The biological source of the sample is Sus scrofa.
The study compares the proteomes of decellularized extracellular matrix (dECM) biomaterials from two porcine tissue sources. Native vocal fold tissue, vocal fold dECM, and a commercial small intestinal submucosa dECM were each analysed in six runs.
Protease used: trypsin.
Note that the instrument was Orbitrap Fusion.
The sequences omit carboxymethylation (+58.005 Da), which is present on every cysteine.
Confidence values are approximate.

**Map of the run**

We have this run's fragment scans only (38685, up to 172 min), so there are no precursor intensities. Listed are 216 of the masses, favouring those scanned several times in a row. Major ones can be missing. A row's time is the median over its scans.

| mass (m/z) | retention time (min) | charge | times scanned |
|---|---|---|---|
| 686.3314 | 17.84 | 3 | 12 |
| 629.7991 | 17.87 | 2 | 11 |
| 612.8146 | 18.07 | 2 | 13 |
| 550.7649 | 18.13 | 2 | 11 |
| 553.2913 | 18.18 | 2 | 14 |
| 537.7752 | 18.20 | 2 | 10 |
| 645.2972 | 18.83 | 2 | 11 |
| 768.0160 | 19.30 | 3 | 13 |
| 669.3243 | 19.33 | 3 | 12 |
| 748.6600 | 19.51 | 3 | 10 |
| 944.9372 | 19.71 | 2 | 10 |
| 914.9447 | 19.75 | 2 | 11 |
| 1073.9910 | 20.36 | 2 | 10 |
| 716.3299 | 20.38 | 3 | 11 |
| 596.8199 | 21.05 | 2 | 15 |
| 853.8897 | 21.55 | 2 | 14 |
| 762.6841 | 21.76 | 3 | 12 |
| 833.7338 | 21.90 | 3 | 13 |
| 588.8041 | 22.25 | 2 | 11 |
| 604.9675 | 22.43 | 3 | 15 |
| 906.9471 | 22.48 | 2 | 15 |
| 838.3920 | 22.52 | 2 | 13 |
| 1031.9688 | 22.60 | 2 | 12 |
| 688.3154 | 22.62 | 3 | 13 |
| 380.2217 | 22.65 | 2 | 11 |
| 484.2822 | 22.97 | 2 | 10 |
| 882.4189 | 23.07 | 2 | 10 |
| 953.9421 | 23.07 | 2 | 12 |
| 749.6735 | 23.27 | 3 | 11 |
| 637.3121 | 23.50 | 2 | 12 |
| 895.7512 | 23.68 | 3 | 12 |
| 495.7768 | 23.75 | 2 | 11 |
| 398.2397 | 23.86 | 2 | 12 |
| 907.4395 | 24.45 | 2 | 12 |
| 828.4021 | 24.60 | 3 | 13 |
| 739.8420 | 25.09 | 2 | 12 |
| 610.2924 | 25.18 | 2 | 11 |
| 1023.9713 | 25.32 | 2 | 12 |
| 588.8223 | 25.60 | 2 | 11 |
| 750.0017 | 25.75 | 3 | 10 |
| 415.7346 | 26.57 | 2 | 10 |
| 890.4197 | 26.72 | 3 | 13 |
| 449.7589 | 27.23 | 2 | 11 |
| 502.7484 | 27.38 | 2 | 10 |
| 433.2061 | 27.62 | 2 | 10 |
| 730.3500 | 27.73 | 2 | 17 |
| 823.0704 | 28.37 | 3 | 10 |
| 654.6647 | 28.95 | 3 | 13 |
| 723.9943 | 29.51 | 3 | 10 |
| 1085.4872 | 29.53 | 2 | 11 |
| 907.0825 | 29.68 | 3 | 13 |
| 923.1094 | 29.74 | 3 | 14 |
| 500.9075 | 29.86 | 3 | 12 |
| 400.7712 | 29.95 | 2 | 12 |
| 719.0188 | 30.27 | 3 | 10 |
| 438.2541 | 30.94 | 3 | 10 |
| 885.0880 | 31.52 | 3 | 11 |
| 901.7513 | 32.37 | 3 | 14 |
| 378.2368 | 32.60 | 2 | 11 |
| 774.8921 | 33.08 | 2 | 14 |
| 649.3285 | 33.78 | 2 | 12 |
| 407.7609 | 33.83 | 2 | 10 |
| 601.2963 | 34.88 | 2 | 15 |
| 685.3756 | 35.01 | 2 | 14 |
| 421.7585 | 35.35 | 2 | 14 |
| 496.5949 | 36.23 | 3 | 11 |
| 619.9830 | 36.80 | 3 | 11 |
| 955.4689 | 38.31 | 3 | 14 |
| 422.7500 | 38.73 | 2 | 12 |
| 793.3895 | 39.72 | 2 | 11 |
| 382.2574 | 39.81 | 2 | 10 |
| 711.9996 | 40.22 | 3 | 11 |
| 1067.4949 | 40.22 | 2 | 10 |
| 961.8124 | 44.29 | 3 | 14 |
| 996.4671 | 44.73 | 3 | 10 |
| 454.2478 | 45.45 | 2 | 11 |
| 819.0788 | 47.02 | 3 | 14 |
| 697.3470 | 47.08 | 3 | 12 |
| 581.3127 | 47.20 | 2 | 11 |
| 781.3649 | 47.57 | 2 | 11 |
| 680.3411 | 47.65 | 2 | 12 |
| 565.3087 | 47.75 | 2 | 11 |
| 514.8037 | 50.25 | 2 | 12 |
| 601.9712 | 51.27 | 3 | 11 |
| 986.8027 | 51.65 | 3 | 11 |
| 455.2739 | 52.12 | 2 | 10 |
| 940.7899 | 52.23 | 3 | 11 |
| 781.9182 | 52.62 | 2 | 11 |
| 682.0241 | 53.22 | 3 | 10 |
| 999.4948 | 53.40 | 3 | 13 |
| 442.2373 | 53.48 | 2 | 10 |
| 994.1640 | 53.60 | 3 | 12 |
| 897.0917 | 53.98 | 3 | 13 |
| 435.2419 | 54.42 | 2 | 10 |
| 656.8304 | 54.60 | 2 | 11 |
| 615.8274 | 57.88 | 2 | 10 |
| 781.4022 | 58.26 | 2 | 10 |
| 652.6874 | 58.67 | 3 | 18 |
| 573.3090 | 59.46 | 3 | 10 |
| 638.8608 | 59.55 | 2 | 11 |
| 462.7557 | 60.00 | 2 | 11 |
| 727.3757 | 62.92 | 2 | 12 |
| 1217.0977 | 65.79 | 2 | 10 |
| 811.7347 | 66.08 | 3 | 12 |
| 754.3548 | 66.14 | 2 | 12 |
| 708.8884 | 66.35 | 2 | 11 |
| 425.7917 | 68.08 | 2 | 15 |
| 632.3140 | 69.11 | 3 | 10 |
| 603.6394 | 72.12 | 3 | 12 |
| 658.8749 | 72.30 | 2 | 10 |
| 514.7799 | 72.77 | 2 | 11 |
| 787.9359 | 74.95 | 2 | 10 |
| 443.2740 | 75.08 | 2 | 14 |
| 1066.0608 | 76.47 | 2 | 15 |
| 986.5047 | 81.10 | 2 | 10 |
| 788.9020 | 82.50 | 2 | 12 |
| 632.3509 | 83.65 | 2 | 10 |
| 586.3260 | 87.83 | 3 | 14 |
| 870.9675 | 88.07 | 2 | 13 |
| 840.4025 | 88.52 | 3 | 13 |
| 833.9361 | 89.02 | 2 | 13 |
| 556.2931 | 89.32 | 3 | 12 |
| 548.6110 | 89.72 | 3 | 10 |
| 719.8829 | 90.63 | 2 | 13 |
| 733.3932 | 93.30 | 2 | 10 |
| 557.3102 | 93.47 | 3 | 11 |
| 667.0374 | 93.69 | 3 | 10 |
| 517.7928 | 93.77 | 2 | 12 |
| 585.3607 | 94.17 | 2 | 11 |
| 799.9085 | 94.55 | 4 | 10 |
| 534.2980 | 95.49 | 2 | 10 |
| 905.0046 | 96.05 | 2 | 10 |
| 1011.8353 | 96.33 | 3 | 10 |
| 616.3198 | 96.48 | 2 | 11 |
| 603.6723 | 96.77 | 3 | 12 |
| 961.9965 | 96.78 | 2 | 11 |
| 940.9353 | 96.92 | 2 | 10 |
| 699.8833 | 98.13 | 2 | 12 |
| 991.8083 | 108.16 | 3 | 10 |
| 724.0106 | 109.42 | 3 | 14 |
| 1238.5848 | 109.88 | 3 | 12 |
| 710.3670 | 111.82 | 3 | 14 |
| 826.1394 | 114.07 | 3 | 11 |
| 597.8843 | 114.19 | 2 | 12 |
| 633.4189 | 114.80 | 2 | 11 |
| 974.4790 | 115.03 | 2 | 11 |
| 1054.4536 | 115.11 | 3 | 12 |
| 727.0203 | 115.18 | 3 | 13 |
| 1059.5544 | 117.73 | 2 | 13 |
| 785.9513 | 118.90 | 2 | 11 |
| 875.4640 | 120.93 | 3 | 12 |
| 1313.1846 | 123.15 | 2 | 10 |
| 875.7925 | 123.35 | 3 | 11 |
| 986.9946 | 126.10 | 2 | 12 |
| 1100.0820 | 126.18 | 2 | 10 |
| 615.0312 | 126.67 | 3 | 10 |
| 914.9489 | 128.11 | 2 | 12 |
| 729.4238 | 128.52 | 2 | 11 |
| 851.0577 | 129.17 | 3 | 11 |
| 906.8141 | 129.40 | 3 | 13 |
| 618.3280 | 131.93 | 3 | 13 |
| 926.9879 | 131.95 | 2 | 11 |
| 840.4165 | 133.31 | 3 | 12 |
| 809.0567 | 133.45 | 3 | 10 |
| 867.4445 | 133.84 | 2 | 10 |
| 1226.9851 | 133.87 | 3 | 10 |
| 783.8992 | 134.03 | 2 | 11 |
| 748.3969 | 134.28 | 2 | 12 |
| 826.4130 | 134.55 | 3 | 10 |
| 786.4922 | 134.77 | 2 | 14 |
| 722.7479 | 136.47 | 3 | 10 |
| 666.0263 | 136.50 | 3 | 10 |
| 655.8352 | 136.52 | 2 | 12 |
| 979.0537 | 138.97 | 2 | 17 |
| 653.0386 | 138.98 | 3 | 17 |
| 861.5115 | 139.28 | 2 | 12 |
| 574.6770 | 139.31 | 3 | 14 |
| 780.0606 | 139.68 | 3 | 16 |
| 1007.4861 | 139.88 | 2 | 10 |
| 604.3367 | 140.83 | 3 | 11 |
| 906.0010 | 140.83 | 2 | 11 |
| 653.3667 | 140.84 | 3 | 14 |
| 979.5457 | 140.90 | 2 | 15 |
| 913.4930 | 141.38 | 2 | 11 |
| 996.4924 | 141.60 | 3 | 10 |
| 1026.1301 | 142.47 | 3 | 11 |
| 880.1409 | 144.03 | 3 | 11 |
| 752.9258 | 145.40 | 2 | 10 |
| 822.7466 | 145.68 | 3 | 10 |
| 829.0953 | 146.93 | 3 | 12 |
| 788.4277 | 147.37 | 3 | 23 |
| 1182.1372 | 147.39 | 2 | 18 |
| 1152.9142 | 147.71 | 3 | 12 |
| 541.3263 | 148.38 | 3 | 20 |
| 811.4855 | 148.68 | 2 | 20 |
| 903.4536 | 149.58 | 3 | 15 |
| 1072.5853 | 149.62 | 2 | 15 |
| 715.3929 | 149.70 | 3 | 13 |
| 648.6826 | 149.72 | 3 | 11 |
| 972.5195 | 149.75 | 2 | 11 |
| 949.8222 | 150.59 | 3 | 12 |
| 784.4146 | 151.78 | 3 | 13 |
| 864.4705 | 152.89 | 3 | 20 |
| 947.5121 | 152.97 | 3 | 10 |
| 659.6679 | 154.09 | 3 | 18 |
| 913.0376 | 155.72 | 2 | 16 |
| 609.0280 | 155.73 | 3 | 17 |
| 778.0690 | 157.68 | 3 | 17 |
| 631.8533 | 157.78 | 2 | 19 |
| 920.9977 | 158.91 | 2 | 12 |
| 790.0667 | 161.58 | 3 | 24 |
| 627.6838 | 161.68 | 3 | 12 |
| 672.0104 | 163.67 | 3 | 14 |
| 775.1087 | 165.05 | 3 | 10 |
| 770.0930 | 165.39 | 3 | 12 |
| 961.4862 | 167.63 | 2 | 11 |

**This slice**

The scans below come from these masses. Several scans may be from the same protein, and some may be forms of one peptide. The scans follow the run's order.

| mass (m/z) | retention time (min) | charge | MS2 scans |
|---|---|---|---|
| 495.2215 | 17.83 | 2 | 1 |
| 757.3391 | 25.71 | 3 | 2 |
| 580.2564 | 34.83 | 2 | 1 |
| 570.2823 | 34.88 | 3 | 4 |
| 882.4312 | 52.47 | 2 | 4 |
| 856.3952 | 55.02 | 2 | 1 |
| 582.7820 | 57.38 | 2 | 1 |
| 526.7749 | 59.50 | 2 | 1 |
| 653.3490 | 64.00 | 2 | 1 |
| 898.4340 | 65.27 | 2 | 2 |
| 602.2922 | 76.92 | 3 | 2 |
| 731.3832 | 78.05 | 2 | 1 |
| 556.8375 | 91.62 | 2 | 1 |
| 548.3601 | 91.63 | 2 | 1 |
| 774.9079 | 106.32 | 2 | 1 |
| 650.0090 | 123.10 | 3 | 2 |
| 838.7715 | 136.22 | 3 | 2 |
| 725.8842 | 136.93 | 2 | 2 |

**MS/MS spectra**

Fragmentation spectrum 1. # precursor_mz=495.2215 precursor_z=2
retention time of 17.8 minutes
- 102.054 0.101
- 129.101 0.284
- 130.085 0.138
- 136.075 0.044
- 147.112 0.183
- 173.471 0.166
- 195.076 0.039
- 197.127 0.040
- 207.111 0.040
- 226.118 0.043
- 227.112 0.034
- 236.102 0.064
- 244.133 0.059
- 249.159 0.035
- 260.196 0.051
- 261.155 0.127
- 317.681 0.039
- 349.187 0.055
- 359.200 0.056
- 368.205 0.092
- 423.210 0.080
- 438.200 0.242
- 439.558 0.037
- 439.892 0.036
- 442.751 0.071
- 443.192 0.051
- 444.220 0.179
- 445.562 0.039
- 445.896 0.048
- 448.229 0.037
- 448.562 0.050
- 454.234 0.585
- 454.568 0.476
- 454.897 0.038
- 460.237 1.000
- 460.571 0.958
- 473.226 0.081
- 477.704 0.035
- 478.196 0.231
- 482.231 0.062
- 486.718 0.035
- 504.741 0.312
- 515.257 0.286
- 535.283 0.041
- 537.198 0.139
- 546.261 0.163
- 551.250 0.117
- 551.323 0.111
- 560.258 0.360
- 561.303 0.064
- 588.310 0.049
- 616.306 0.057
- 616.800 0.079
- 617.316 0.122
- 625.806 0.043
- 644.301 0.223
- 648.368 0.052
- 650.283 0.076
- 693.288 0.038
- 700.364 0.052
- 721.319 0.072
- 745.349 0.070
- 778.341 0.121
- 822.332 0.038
Interpreted peaks:
147.112 y1 +K
537.198 y4 +NCD
650.283 y5 +L
721.319 y6 +A
778.341 y7 +G
438.200 y8^2+ +P
129.101 y1-H2O
130.085 y1-NH3
244.133 y2-H2O
195.076 b2-NH3
Potential peptides: {"NPGALNCDK": "90%"}
Source protein: Sarcalumenin (SRL, F1RK48)

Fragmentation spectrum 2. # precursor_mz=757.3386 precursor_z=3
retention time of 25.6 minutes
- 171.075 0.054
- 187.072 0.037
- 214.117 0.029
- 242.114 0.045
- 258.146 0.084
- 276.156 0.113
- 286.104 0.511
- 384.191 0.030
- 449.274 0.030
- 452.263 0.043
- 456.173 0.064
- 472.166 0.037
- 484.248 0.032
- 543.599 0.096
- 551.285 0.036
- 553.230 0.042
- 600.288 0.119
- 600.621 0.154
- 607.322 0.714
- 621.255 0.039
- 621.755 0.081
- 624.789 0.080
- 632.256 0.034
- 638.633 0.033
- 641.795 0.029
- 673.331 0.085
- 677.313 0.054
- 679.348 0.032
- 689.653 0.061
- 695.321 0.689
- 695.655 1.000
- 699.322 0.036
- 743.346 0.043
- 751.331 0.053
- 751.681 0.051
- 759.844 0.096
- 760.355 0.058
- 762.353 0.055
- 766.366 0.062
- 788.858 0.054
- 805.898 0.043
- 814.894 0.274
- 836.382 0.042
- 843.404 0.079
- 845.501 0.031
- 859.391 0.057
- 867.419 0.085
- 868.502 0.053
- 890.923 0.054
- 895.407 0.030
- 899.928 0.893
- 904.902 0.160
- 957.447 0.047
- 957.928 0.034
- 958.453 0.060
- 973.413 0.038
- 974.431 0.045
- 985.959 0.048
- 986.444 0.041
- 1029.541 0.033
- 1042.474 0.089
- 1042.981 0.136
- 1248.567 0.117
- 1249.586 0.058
Interpreted peaks:
276.156 y2 +EK
1248.567 y11
624.789 y11^2+
766.366 y14^2+ +P[Oxidation]GL
814.894 y15^2+ +P
843.404 y16^2+ +G
899.928 y17^2+ +P[Oxidation]
957.447 y18^2+ +D
985.959 y19^2+ +G
1042.474 y20^2+ +P[Oxidation]
695.321 y20^3+
187.072 b2 +GE
472.166 b5 +P[Oxidation]GD
258.146 y2-H2O
890.923 y17-H2O^2+
751.331 parent-H2O^3+
286.104 int P[Oxidation]GD
456.173 int P[Oxidation]GDP[Oxidation]G
551.285 int P[Oxidation]GPP[Oxidation]GL
553.230 int P[Oxidation]GDP[Oxidation]GP
695.655 y20^3+ isotope
1042.981 y20^2+ isotope
Potential peptides: {"GEP[Oxidation]GDP[Oxidation]GPP[Oxidation]GLP[Oxidation]GTSVRDEDEK": "40%"}
Source protein: Collagen type IV alpha 2 chain (COL4A2, A0A8D0V5T4), if the peptide is right

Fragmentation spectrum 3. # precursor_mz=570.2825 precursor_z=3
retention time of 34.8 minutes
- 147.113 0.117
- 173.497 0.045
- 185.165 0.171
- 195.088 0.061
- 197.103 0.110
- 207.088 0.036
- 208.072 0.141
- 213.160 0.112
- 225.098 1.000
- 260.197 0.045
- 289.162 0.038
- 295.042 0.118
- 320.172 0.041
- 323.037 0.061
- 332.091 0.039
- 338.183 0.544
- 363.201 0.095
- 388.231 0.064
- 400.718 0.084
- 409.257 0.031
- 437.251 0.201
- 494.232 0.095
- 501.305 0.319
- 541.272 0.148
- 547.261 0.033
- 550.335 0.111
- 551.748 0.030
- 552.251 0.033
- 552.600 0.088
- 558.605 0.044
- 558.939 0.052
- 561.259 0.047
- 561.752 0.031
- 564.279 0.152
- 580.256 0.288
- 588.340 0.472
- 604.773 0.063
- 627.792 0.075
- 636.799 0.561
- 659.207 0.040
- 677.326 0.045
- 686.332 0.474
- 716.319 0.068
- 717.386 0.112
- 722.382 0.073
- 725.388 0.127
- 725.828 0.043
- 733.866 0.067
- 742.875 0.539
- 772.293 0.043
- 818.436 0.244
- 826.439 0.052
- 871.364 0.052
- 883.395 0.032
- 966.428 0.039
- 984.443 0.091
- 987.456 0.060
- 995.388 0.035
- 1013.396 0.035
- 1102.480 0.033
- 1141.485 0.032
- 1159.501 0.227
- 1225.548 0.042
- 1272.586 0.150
Interpreted peaks:
147.113 y1 +K
260.197 y2 +L
501.305 y5 +PGS
588.340 y6 +S
725.388 y7 +H
363.201 y7^2+
826.439 y8 +T
987.456 y9 +C
494.232 y9^2+
1102.480 y10 +D
551.748 y10^2+
1159.501 y11 +G
580.256 y11^2+
1272.586 y12 +L
636.799 y12^2+
686.332 y13^2+ +V
742.875 y14^2+ +L
541.272 y15^3+ +H
225.098 b2 +SH
338.183 b3 +L
437.251 b4 +V
550.335 b5 +L
722.382 b7 +GD
883.395 b8 +C
984.443 b9 +T
561.259 b10^2+ +H
604.773 b11^2+ +S
1141.485 y11-H2O
627.792 y12-H2O^2+
677.326 y13-H2O^2+
733.866 y14-H2O^2+
207.088 b2-H2O
320.172 b3-H2O
966.428 b9-H2O
552.251 b10-H2O^2+
716.319 b14-H2O^2+
197.103 a2
409.257 a4
564.279 parent-H2O^3+
185.165 int LV-CO
213.160 int LV
Potential peptides: {"SHLVLGDCTHSPGSLK": "99%"}
Source protein: BPI fold-containing family A member 1 (BPIFA1, Q5XW65)

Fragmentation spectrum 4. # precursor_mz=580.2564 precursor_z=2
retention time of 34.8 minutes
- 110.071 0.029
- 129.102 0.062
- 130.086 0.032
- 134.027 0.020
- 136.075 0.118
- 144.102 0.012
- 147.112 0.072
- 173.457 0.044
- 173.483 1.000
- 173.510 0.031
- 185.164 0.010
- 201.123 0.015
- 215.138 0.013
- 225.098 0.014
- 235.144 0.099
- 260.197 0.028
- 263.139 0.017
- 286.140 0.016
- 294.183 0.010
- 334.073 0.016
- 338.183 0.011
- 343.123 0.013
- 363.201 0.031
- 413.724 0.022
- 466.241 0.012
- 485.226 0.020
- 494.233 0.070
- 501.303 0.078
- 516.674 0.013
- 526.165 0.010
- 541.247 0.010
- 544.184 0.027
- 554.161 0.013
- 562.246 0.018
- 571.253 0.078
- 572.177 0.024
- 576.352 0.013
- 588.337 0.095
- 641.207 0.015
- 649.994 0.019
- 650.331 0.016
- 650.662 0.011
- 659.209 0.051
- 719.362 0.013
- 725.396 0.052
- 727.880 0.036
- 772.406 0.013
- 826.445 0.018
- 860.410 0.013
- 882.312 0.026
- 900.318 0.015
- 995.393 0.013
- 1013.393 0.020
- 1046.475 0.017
Against scan 3, the neutral mass is about 549.33 Da lighter. The peaks in common include that scan's y1, y2, y5, y6, y7, y7^2+, y8 and y9^2+. Shifted by that mass: scan 3's b8 to 334.073 (b3 here).
Interpreted peaks:
147.112 y1 +K
260.197 y2 +L
501.303 y5 +PGS
588.337 y6 +S
725.396 y7 +H
363.201 y7^2+
826.445 y8 +T
413.724 y8^2+
494.233 y9^2+ +C
334.073 b3 +GDC
572.177 b5 +TH
659.209 b6 +S
900.318 b9 +PGS
1013.393 b10 +L
129.102 y1-H2O
130.086 y1-NH3
485.226 y9-H2O^2+
554.161 b5-H2O
641.207 b6-H2O
882.312 b9-H2O
995.393 b10-H2O
544.184 a5
571.253 parent-H2O^2+
110.071 immonium H
Potential peptides: {"GDCTHSPGSLK": "99%"}
Source protein: BPI fold-containing family A member 1 (BPIFA1, Q5XW65)

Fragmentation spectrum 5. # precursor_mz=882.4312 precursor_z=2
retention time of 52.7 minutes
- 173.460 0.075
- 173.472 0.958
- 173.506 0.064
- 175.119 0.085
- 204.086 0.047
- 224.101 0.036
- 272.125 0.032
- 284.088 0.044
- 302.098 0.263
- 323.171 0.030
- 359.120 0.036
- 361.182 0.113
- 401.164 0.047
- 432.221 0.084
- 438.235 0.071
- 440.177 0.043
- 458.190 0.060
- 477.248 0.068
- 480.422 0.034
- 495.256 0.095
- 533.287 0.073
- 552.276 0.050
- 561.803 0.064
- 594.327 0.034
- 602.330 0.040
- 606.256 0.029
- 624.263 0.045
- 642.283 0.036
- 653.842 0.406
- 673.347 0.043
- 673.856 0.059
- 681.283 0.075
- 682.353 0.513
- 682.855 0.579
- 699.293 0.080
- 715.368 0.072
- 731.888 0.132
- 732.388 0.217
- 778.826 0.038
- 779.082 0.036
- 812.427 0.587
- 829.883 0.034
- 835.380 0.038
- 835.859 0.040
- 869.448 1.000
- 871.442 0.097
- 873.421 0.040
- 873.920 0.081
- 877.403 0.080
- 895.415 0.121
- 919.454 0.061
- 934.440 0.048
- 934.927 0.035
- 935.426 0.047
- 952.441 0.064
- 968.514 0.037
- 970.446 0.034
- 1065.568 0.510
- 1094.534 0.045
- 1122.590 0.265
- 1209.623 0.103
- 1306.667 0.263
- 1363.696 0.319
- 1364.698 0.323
Interpreted peaks: -
Potential peptides: none found

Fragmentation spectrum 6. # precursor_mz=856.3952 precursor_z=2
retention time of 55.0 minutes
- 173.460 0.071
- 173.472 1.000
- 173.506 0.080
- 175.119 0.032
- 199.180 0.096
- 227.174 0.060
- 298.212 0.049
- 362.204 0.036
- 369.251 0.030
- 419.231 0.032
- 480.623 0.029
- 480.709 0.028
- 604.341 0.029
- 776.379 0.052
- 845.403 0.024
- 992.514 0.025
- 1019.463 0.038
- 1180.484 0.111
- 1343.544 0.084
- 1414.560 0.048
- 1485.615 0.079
Interpreted peaks:
362.204 y4
776.379 y8
1019.463 y10 +NE
1180.484 y11 +C
1343.544 y12 +Y
1414.560 y13 +A
1485.615 y14 +A
227.174 b2 +LI
298.212 b3 +A
369.251 b4 +A
199.180 a2
419.231 int IAAY
Potential peptides: {"LIAAYCNEGDIEGASK": "99%"}
Source protein: Leucine-rich PPR motif-containing protein, mitochondrial (LRPPRC, A0A8D1Z031)

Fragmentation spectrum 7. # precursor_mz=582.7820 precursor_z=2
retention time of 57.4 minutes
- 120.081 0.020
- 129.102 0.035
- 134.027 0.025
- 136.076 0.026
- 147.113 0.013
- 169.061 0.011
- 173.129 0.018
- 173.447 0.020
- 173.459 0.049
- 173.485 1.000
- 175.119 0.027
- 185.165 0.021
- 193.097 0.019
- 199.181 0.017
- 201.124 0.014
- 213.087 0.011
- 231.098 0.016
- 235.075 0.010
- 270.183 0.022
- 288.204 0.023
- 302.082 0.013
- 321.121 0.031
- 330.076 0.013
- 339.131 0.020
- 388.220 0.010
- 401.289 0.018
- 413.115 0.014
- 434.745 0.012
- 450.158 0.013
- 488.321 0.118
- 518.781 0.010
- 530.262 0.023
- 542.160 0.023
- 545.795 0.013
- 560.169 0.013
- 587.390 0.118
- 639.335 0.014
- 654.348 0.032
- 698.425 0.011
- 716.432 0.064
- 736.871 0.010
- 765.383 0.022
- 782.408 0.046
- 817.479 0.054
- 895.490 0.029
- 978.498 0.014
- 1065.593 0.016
Interpreted peaks:
175.119 y1 +R
288.204 y2 +L
401.289 y3 +L
488.321 y4 +S
587.390 y5 +V
716.432 y6 +E
817.479 y7 +T
978.498 y8 +C
698.425 y6-H2O
169.061 b2-H2O
330.076 b3-H2O
560.169 b5-H2O
Potential peptides: {"EGCTEVSLLR": "99%"}
Source protein: Heterogeneous nuclear ribonucleoprotein U-like protein 2 (A0A4X1VK55)

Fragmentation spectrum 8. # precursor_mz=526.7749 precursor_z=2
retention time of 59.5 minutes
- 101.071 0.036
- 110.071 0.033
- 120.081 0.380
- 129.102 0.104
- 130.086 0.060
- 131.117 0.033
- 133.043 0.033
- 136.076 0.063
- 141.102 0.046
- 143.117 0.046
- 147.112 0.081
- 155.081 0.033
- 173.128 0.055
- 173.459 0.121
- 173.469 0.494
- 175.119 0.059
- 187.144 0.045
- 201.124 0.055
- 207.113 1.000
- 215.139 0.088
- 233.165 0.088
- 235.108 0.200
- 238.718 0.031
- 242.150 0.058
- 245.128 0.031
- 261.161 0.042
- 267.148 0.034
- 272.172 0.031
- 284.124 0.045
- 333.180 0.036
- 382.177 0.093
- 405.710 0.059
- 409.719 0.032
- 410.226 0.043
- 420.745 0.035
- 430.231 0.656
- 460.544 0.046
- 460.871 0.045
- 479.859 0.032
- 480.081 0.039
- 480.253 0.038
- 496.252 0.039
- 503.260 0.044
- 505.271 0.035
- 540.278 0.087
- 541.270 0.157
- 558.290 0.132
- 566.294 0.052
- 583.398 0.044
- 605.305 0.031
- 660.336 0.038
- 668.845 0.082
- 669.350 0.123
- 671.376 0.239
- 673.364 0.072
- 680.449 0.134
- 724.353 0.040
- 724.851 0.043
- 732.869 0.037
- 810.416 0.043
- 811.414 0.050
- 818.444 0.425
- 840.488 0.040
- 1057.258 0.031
Interpreted peaks:
147.112 y1 +K
333.180 y3 +GE
430.231 y4 +P
558.290 y5 +Q
671.376 y6 +L
818.444 y7 +F
235.108 b2 +SF
382.177 b3 +F
129.102 y1-H2O
130.086 y1-NH3
540.278 y5-H2O
541.270 y5-NH3
605.305 b5-H2O
207.113 a2
155.081 int PG
233.165 int FL-CO
242.150 int LQ
261.161 int FL
284.124 int PGE
101.071 immonium Q
120.081 immonium F
Potential peptides: {"SFFLQPGEK": "99%"}
Source protein: Major vault protein (MVP, A0A4X1TW99)

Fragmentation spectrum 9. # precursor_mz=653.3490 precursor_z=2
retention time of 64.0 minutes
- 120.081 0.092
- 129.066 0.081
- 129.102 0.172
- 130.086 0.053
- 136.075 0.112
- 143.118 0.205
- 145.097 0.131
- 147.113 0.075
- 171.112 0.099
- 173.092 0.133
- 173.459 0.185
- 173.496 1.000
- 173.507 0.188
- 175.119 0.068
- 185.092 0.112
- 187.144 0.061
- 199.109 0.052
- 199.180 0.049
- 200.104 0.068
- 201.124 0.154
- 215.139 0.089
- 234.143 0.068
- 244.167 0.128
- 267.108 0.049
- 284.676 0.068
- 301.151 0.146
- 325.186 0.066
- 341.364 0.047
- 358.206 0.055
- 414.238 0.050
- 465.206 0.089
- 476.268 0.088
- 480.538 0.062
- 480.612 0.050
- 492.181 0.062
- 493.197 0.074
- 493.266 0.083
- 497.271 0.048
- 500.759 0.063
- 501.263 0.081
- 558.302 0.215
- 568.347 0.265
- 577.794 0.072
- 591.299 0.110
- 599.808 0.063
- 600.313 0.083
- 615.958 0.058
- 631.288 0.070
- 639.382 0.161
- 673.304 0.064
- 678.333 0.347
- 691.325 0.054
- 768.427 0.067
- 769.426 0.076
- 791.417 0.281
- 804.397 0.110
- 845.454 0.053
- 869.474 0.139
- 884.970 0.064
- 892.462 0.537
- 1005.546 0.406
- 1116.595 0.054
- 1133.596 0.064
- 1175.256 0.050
Interpreted peaks:
147.113 y1 +K
234.143 y2 +S
476.268 y4 +LE
591.299 y5 +D
678.333 y6 +S
791.417 y7 +L
892.462 y8 +T
1005.546 y9 +L
1133.596 y10 +Q
173.092 b2 +TA
301.151 b3 +Q
414.238 b4 +L
129.102 y1-H2O
130.086 y1-NH3
1116.595 y10-NH3
558.302 y10-H2O^2+
497.271 b5-H2O
145.097 a2
Potential peptides: {"TAQLTLSDLESK": "99%"}
Source protein: Leucine-rich PPR motif-containing protein, mitochondrial (LRPPRC, A0A8D1Z031)

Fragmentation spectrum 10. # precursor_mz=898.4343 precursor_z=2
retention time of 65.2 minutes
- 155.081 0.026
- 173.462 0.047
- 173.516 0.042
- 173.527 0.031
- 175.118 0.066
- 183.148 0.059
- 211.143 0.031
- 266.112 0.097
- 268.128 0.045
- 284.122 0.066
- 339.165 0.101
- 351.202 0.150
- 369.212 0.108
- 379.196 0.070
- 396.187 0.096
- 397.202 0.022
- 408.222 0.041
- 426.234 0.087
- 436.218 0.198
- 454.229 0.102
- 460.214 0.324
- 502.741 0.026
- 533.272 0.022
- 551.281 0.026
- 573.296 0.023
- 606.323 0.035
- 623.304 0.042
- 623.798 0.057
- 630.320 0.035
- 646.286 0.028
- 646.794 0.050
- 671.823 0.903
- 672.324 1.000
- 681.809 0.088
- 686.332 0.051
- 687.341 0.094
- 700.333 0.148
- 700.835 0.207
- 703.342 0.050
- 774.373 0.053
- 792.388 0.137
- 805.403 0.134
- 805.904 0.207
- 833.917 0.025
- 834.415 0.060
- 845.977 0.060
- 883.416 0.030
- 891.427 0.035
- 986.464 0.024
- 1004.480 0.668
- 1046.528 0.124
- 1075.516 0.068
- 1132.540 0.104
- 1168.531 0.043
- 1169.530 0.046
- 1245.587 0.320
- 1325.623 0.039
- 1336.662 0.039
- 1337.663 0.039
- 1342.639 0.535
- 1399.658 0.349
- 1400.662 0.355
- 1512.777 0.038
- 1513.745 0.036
Interpreted peaks:
175.118 y1 +R
460.214 y4 +P[Oxidation]GD
573.296 y5 +L
630.320 y6 +G
687.341 y7 +G
834.415 y8 +F
891.427 y9 +G
1004.480 y10 +P[Oxidation]
502.741 y10^2+
1075.516 y11 +A
1132.540 y12 +G
1245.587 y13 +P[Oxidation]
623.304 y13^2+
1342.639 y14 +P
671.823 y14^2+
1399.658 y15 +G
700.333 y15^2+
805.403 y17^2+ +PL
833.917 y18^2+ +G
284.122 b3 +EGP
454.229 b5 +LG
551.281 b6 +P
792.388 b9 +P[Oxidation]GA
1336.662 b15
986.464 y10-H2O
1325.623 y14-NH3
266.112 b3-H2O
379.196 b4-H2O
436.218 b5-H2O
533.272 b6-H2O
703.342 b8-H2O
774.373 b9-H2O
426.234 a5
155.081 int GP
183.148 int PL-CO
211.143 int PL
268.128 int GPP[Oxidation]
339.165 int PP[Oxidation]GA
672.324 y14^2+ isotope
700.835 y15^2+ isotope
805.904 y17^2+ isotope
1337.663 b15 isotope
1400.662 y15 isotope
Potential peptides: {"EGPLGPP[Oxidation]GAP[Oxidation]GFGGLP[Oxidation]GDR": "75%"}
Source protein: Collagen type IV alpha 2 chain (COL4A2, A0A8D0V5T4), if the peptide is right

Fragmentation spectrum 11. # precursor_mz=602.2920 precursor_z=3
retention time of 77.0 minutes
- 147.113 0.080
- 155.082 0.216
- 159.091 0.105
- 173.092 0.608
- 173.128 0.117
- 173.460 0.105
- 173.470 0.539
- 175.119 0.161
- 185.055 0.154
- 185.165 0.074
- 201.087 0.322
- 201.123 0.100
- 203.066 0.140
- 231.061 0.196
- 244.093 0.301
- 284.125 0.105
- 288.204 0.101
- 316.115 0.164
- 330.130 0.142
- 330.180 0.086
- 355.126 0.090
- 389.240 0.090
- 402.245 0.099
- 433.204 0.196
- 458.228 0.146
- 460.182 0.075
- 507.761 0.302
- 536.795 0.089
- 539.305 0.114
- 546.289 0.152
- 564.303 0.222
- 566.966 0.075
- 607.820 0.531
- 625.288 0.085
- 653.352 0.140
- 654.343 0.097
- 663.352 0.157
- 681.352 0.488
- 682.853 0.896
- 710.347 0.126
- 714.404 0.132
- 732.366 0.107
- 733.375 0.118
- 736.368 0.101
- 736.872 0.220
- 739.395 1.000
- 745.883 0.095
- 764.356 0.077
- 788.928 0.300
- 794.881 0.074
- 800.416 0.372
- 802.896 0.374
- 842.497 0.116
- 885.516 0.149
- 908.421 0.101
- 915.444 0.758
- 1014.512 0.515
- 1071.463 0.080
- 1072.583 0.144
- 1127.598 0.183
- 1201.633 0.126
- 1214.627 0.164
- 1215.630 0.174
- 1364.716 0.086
Interpreted peaks:
175.119 y1 +R
288.204 y2 +I
402.245 y3 +N
539.305 y4 +H
653.352 y5 +N
800.416 y6 +F
915.444 y7 +D
458.228 y7^2+
1014.512 y8 +V
507.761 y8^2+
1127.598 y9 +L
564.303 y9^2+
1214.627 y10 +S
607.820 y10^2+
681.352 y11^2+ +F
802.896 y13^2+ +DQ
201.087 b2 +AE
316.115 b3 +D
736.872 y12-NH3^2+
173.092 a2
173.128 int SL-CO
201.123 int SL
244.093 int DQ
1215.630 y10 isotope
Potential peptides: {"AEDQFSLVDFNHNIR": "99%"}
Source protein: Inter-alpha-trypsin inhibitor heavy chain H2 (ITIH2, O02668)

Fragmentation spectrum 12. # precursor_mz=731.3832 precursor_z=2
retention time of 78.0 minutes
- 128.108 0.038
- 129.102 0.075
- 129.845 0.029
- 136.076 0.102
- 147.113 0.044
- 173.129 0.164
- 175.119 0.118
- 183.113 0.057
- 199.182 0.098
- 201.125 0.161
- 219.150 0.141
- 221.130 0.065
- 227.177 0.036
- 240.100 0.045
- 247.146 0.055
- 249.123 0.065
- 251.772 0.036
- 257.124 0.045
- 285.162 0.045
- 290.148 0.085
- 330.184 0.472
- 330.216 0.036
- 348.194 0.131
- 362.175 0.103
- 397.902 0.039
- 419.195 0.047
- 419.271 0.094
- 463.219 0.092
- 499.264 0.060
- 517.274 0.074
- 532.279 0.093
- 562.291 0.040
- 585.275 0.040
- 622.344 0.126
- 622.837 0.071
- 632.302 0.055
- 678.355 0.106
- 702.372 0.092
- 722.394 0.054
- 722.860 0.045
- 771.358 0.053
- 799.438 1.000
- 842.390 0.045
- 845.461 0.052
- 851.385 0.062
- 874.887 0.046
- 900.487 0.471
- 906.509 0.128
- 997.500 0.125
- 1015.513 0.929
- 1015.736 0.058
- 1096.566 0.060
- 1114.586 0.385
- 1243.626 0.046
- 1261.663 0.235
Interpreted peaks:
175.119 y1 +R
290.148 y2 +N[Deamidated]
419.195 y3 +E
532.279 y4 +I
799.438 y7 +PGI
900.487 y8 +T
1015.513 y9 +D
1114.586 y10 +V
1261.663 y11 +F
201.125 b2 +VT
348.194 b3 +F
562.291 b5 +VD
997.500 y9-H2O
1096.566 y10-H2O
183.113 b2-H2O
330.184 b3-H2O
173.129 a2
199.182 int II-CO
219.150 int FV-CO
221.130 int TF-CO
227.177 int II
247.146 int FV
249.123 int TF
362.175 int FVD
463.219 int TFVD
Potential peptides: {"VTFVDTPGIIEN[Deamidated]R": "99%"}
Source protein: Sarcalumenin (SRL, F1RK48)

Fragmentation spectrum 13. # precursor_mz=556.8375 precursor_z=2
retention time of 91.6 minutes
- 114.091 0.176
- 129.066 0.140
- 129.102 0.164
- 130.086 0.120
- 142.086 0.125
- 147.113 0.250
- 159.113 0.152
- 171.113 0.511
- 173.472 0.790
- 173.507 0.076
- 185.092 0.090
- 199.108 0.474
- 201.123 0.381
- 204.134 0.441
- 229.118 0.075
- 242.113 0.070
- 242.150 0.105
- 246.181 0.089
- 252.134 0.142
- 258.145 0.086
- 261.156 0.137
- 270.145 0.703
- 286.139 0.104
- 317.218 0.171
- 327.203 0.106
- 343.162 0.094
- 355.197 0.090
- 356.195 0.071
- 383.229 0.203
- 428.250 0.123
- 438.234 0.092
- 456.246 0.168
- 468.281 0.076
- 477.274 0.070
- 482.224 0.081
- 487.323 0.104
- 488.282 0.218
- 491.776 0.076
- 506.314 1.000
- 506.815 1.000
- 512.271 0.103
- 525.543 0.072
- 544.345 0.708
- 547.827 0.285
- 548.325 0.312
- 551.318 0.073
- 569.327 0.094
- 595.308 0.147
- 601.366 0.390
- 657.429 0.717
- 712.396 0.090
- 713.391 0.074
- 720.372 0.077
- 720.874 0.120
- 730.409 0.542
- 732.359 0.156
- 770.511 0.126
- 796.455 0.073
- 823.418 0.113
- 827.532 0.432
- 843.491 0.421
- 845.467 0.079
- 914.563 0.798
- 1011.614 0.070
Interpreted peaks:
147.113 y1 +K
204.134 y2 +G
317.218 y3 +L
487.323 y5 +GL
544.345 y6 +G
657.429 y7 +L
770.511 y8 +L
827.532 y9 +G
914.563 y10 +S
1011.614 y11 +P
506.314 y11^2+
199.108 b2 +TP
286.139 b3 +S
343.162 b4 +G
456.246 b5 +L
569.327 b6 +L
796.455 b9 +GGL
129.102 y1-H2O
130.086 y1-NH3
438.234 b5-H2O
551.318 b6-H2O
171.113 a2
258.145 a3
428.250 a5
547.827 parent-H2O^2+
548.325 parent-NH3^2+
185.092 int PS
242.113 int PSG
355.197 int PSGL
468.281 int PSGLL
506.815 y11^2+ isotope
Potential peptides: {"TPSGLLGGLLGK": "99%"}
Source protein: BPI fold-containing family A member 1 (BPIFA1, Q5XW65)

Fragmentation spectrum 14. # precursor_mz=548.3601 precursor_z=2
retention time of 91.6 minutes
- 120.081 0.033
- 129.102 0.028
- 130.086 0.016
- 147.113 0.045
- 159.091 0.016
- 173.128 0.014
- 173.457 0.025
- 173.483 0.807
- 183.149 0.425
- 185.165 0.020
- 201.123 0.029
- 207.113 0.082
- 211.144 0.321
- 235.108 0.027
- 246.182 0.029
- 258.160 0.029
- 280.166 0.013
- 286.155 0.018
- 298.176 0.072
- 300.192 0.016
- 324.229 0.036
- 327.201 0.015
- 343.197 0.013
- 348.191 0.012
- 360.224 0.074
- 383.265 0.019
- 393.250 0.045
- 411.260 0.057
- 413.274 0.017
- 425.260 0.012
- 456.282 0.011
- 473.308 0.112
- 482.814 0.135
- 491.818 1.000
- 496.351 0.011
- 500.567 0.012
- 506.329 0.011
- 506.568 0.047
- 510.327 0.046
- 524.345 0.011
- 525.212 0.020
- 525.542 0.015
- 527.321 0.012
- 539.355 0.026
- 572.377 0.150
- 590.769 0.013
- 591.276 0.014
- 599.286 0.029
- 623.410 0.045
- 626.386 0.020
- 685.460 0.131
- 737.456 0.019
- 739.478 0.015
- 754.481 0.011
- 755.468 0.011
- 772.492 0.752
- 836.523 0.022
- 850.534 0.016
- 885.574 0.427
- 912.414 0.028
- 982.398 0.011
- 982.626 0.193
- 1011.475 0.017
Interpreted peaks:
147.113 y1 +K
246.182 y2 +V
360.224 y3 +N
473.308 y4 +L
572.377 y5 +V
685.460 y6 +L
772.492 y7 +S
885.574 y8 +L
982.626 y9 +P
491.818 y9^2+
211.144 b2 +IP
324.229 b3 +L
411.260 b4 +S
524.345 b5 +L
623.410 b6 +V
850.534 b8 +LN
129.102 y1-H2O
130.086 y1-NH3
343.197 y3-NH3
456.282 y4-NH3
754.481 y7-H2O
755.468 y7-NH3
482.814 y9-H2O^2+
393.250 b4-H2O
506.329 b5-H2O
183.149 a2
383.265 a4
496.351 a5
539.355 parent-H2O^2+
173.128 int LS-CO
201.123 int LS
280.166 int PLS-H2O
298.176 int PLS
300.192 int SLV
327.201 int VLN
413.274 int LSLV
510.327 int PLSLV
Potential peptides: {"IPLSLVLNVK": "99%"}
Source protein: BPI fold-containing family A member 1 (BPIFA1, Q5XW65)

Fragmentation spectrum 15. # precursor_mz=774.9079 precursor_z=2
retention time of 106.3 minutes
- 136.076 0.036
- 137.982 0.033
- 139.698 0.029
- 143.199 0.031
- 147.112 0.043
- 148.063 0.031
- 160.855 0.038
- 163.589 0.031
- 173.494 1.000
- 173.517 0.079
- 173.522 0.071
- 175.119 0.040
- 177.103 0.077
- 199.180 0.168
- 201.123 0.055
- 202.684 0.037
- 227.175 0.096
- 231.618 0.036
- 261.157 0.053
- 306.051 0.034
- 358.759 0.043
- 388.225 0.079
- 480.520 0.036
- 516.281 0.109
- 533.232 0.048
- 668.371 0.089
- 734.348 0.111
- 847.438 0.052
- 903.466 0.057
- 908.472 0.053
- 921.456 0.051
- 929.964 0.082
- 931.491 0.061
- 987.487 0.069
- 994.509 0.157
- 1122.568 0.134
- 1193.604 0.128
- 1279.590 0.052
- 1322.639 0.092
Interpreted peaks:
147.112 y1 +K
261.157 y2 +N
734.348 y6
847.438 y7 +I
994.509 y8 +F
1122.568 y10 +GA
1193.604 y11 +A
1322.639 y12 +E
227.175 b2 +LL
199.180 a2
Potential peptides: {"LLEAGAFICQALNK": "99%"}
Source protein: hydroxymethylglutaryl-CoA lyase (HMGCL, I3LIL5)

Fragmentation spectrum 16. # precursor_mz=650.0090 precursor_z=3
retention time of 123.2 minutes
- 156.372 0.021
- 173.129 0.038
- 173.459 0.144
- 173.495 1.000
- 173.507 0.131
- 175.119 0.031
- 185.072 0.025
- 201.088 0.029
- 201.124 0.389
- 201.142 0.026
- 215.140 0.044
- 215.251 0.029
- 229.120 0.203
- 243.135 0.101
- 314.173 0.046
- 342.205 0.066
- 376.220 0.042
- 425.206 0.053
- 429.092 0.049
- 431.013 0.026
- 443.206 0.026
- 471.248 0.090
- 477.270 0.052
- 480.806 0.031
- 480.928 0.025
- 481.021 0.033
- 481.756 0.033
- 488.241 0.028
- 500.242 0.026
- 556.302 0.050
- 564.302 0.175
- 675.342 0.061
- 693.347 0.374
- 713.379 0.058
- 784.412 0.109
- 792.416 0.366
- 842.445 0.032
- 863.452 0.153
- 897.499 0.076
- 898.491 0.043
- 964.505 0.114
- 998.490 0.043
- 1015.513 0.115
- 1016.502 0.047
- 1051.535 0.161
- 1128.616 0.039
Interpreted peaks:
376.220 y4
477.270 y5 +T
564.302 y6 +S
693.347 y7 +E
792.416 y8 +V
863.452 y9 +A
964.505 y10 +T
1051.535 y11 +S
229.120 b2 +DL
342.205 b3 +L
471.248 b4 +E
713.379 b6 +LE
784.412 b7 +A
897.499 b8 +L
675.342 y7-H2O
201.124 a2
201.088 int EA
215.140 int LE-CO
243.135 int LE
314.173 int LEA
Potential peptides: {"DLLELEALSTAVESTGTAK": "99%"}
Source protein: Major vault protein (MVP, A0A4X1TW99)

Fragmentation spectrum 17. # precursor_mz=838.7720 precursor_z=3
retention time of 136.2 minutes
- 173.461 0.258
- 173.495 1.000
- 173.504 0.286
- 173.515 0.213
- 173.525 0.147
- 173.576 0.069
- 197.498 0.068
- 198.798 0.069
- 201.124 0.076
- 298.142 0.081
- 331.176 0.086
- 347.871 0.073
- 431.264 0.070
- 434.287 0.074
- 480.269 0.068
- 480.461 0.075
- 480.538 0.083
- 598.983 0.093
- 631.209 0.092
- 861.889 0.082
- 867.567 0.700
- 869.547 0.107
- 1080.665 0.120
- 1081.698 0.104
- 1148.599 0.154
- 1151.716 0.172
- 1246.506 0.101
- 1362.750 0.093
Interpreted peaks:
431.264 y4
867.567 y8
434.287 y8^2+
1151.716 y11 +ANV
1246.506 b11-H2O
Potential peptides: {"EELDSLMTDETVANVPILILGNK": "60%"}
Source protein: Small COPII coat GTPase SAR1B (SAR1B, Q5PYH3), if the peptide is right

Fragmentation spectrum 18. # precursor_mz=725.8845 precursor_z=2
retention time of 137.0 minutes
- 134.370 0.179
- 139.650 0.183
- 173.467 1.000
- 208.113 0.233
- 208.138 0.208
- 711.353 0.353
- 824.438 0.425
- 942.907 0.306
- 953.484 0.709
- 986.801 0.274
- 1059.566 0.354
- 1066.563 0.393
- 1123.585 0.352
Interpreted peaks:
711.353 y5
824.438 y6 +L
953.484 y7 +E
1066.563 y8 +L
1123.585 y9 +G
Potential peptides: {"LDVGLELEM[Oxidation]LFR": "90%"}
Source protein: Sarcalumenin (SRL, F1RK48)

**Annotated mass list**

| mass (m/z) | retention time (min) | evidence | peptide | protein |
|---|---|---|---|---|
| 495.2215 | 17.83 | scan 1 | NPGALNCDK | SRL |
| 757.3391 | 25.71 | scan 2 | GEP[Oxidation]GDP[Oxidation]GPP[Oxidation]GLP[Oxidation]GTSVRDEDEK (only a guess) | COL4A2, if the peptide is right |
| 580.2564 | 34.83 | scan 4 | GDCTHSPGSLK | BPIFA1 |
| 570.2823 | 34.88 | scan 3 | SHLVLGDCTHSPGSLK | BPIFA1 |
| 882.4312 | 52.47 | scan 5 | unassigned | - |
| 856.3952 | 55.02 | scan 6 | LIAAYCNEGDIEGASK | LRPPRC |
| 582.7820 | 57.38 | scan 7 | EGCTEVSLLR | Heterogeneous nuclear ribonucleoprotein U-like protein 2 (A0A4X1VK55) |
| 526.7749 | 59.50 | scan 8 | SFFLQPGEK | MVP |
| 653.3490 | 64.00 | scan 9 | TAQLTLSDLESK | LRPPRC |
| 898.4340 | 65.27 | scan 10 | EGPLGPP[Oxidation]GAP[Oxidation]GFGGLP[Oxidation]GDR (uncertain) | COL4A2, if the peptide is right |
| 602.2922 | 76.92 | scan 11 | AEDQFSLVDFNHNIR | ITIH2 |
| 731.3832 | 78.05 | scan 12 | VTFVDTPGIIEN[Deamidated]R | SRL |
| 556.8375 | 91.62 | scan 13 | TPSGLLGGLLGK | BPIFA1 |
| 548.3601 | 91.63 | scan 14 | IPLSLVLNVK | BPIFA1 |
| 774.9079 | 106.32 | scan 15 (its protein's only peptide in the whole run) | LLEAGAFICQALNK | HMGCL (rests on one peptide) |
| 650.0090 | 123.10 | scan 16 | DLLELEALSTAVESTGTAK | MVP |
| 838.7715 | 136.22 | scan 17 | EELDSLMTDETVANVPILILGNK (uncertain) | SAR1B, if the peptide is right |
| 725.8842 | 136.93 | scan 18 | LDVGLELEM[Oxidation]LFR | SRL |

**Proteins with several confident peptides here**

- Scans 1, 12 and 18: 3 peptides of Sarcalumenin (SRL, F1RK48). These scans cover residues 517-529, 561-572 and 782-790 of its 804 residues.
- Scans 3, 4, 13 and 14: 4 peptides of BPI fold-containing family A member 1 (BPIFA1, Q5XW65). These scans cover residues 77-88, 127-136 and 166-181 of its 249 residues.
- Scans 6 and 9: 2 peptides of Leucine-rich PPR motif-containing protein, mitochondrial (LRPPRC, A0A8D1Z031). These scans cover residues 204-219 and 657-668 of its 1422 residues.
- Scans 8 and 16: 2 peptides of Major vault protein (MVP, A0A4X1TW99). These scans cover residues 307-315 and 705-723 of its 900 residues.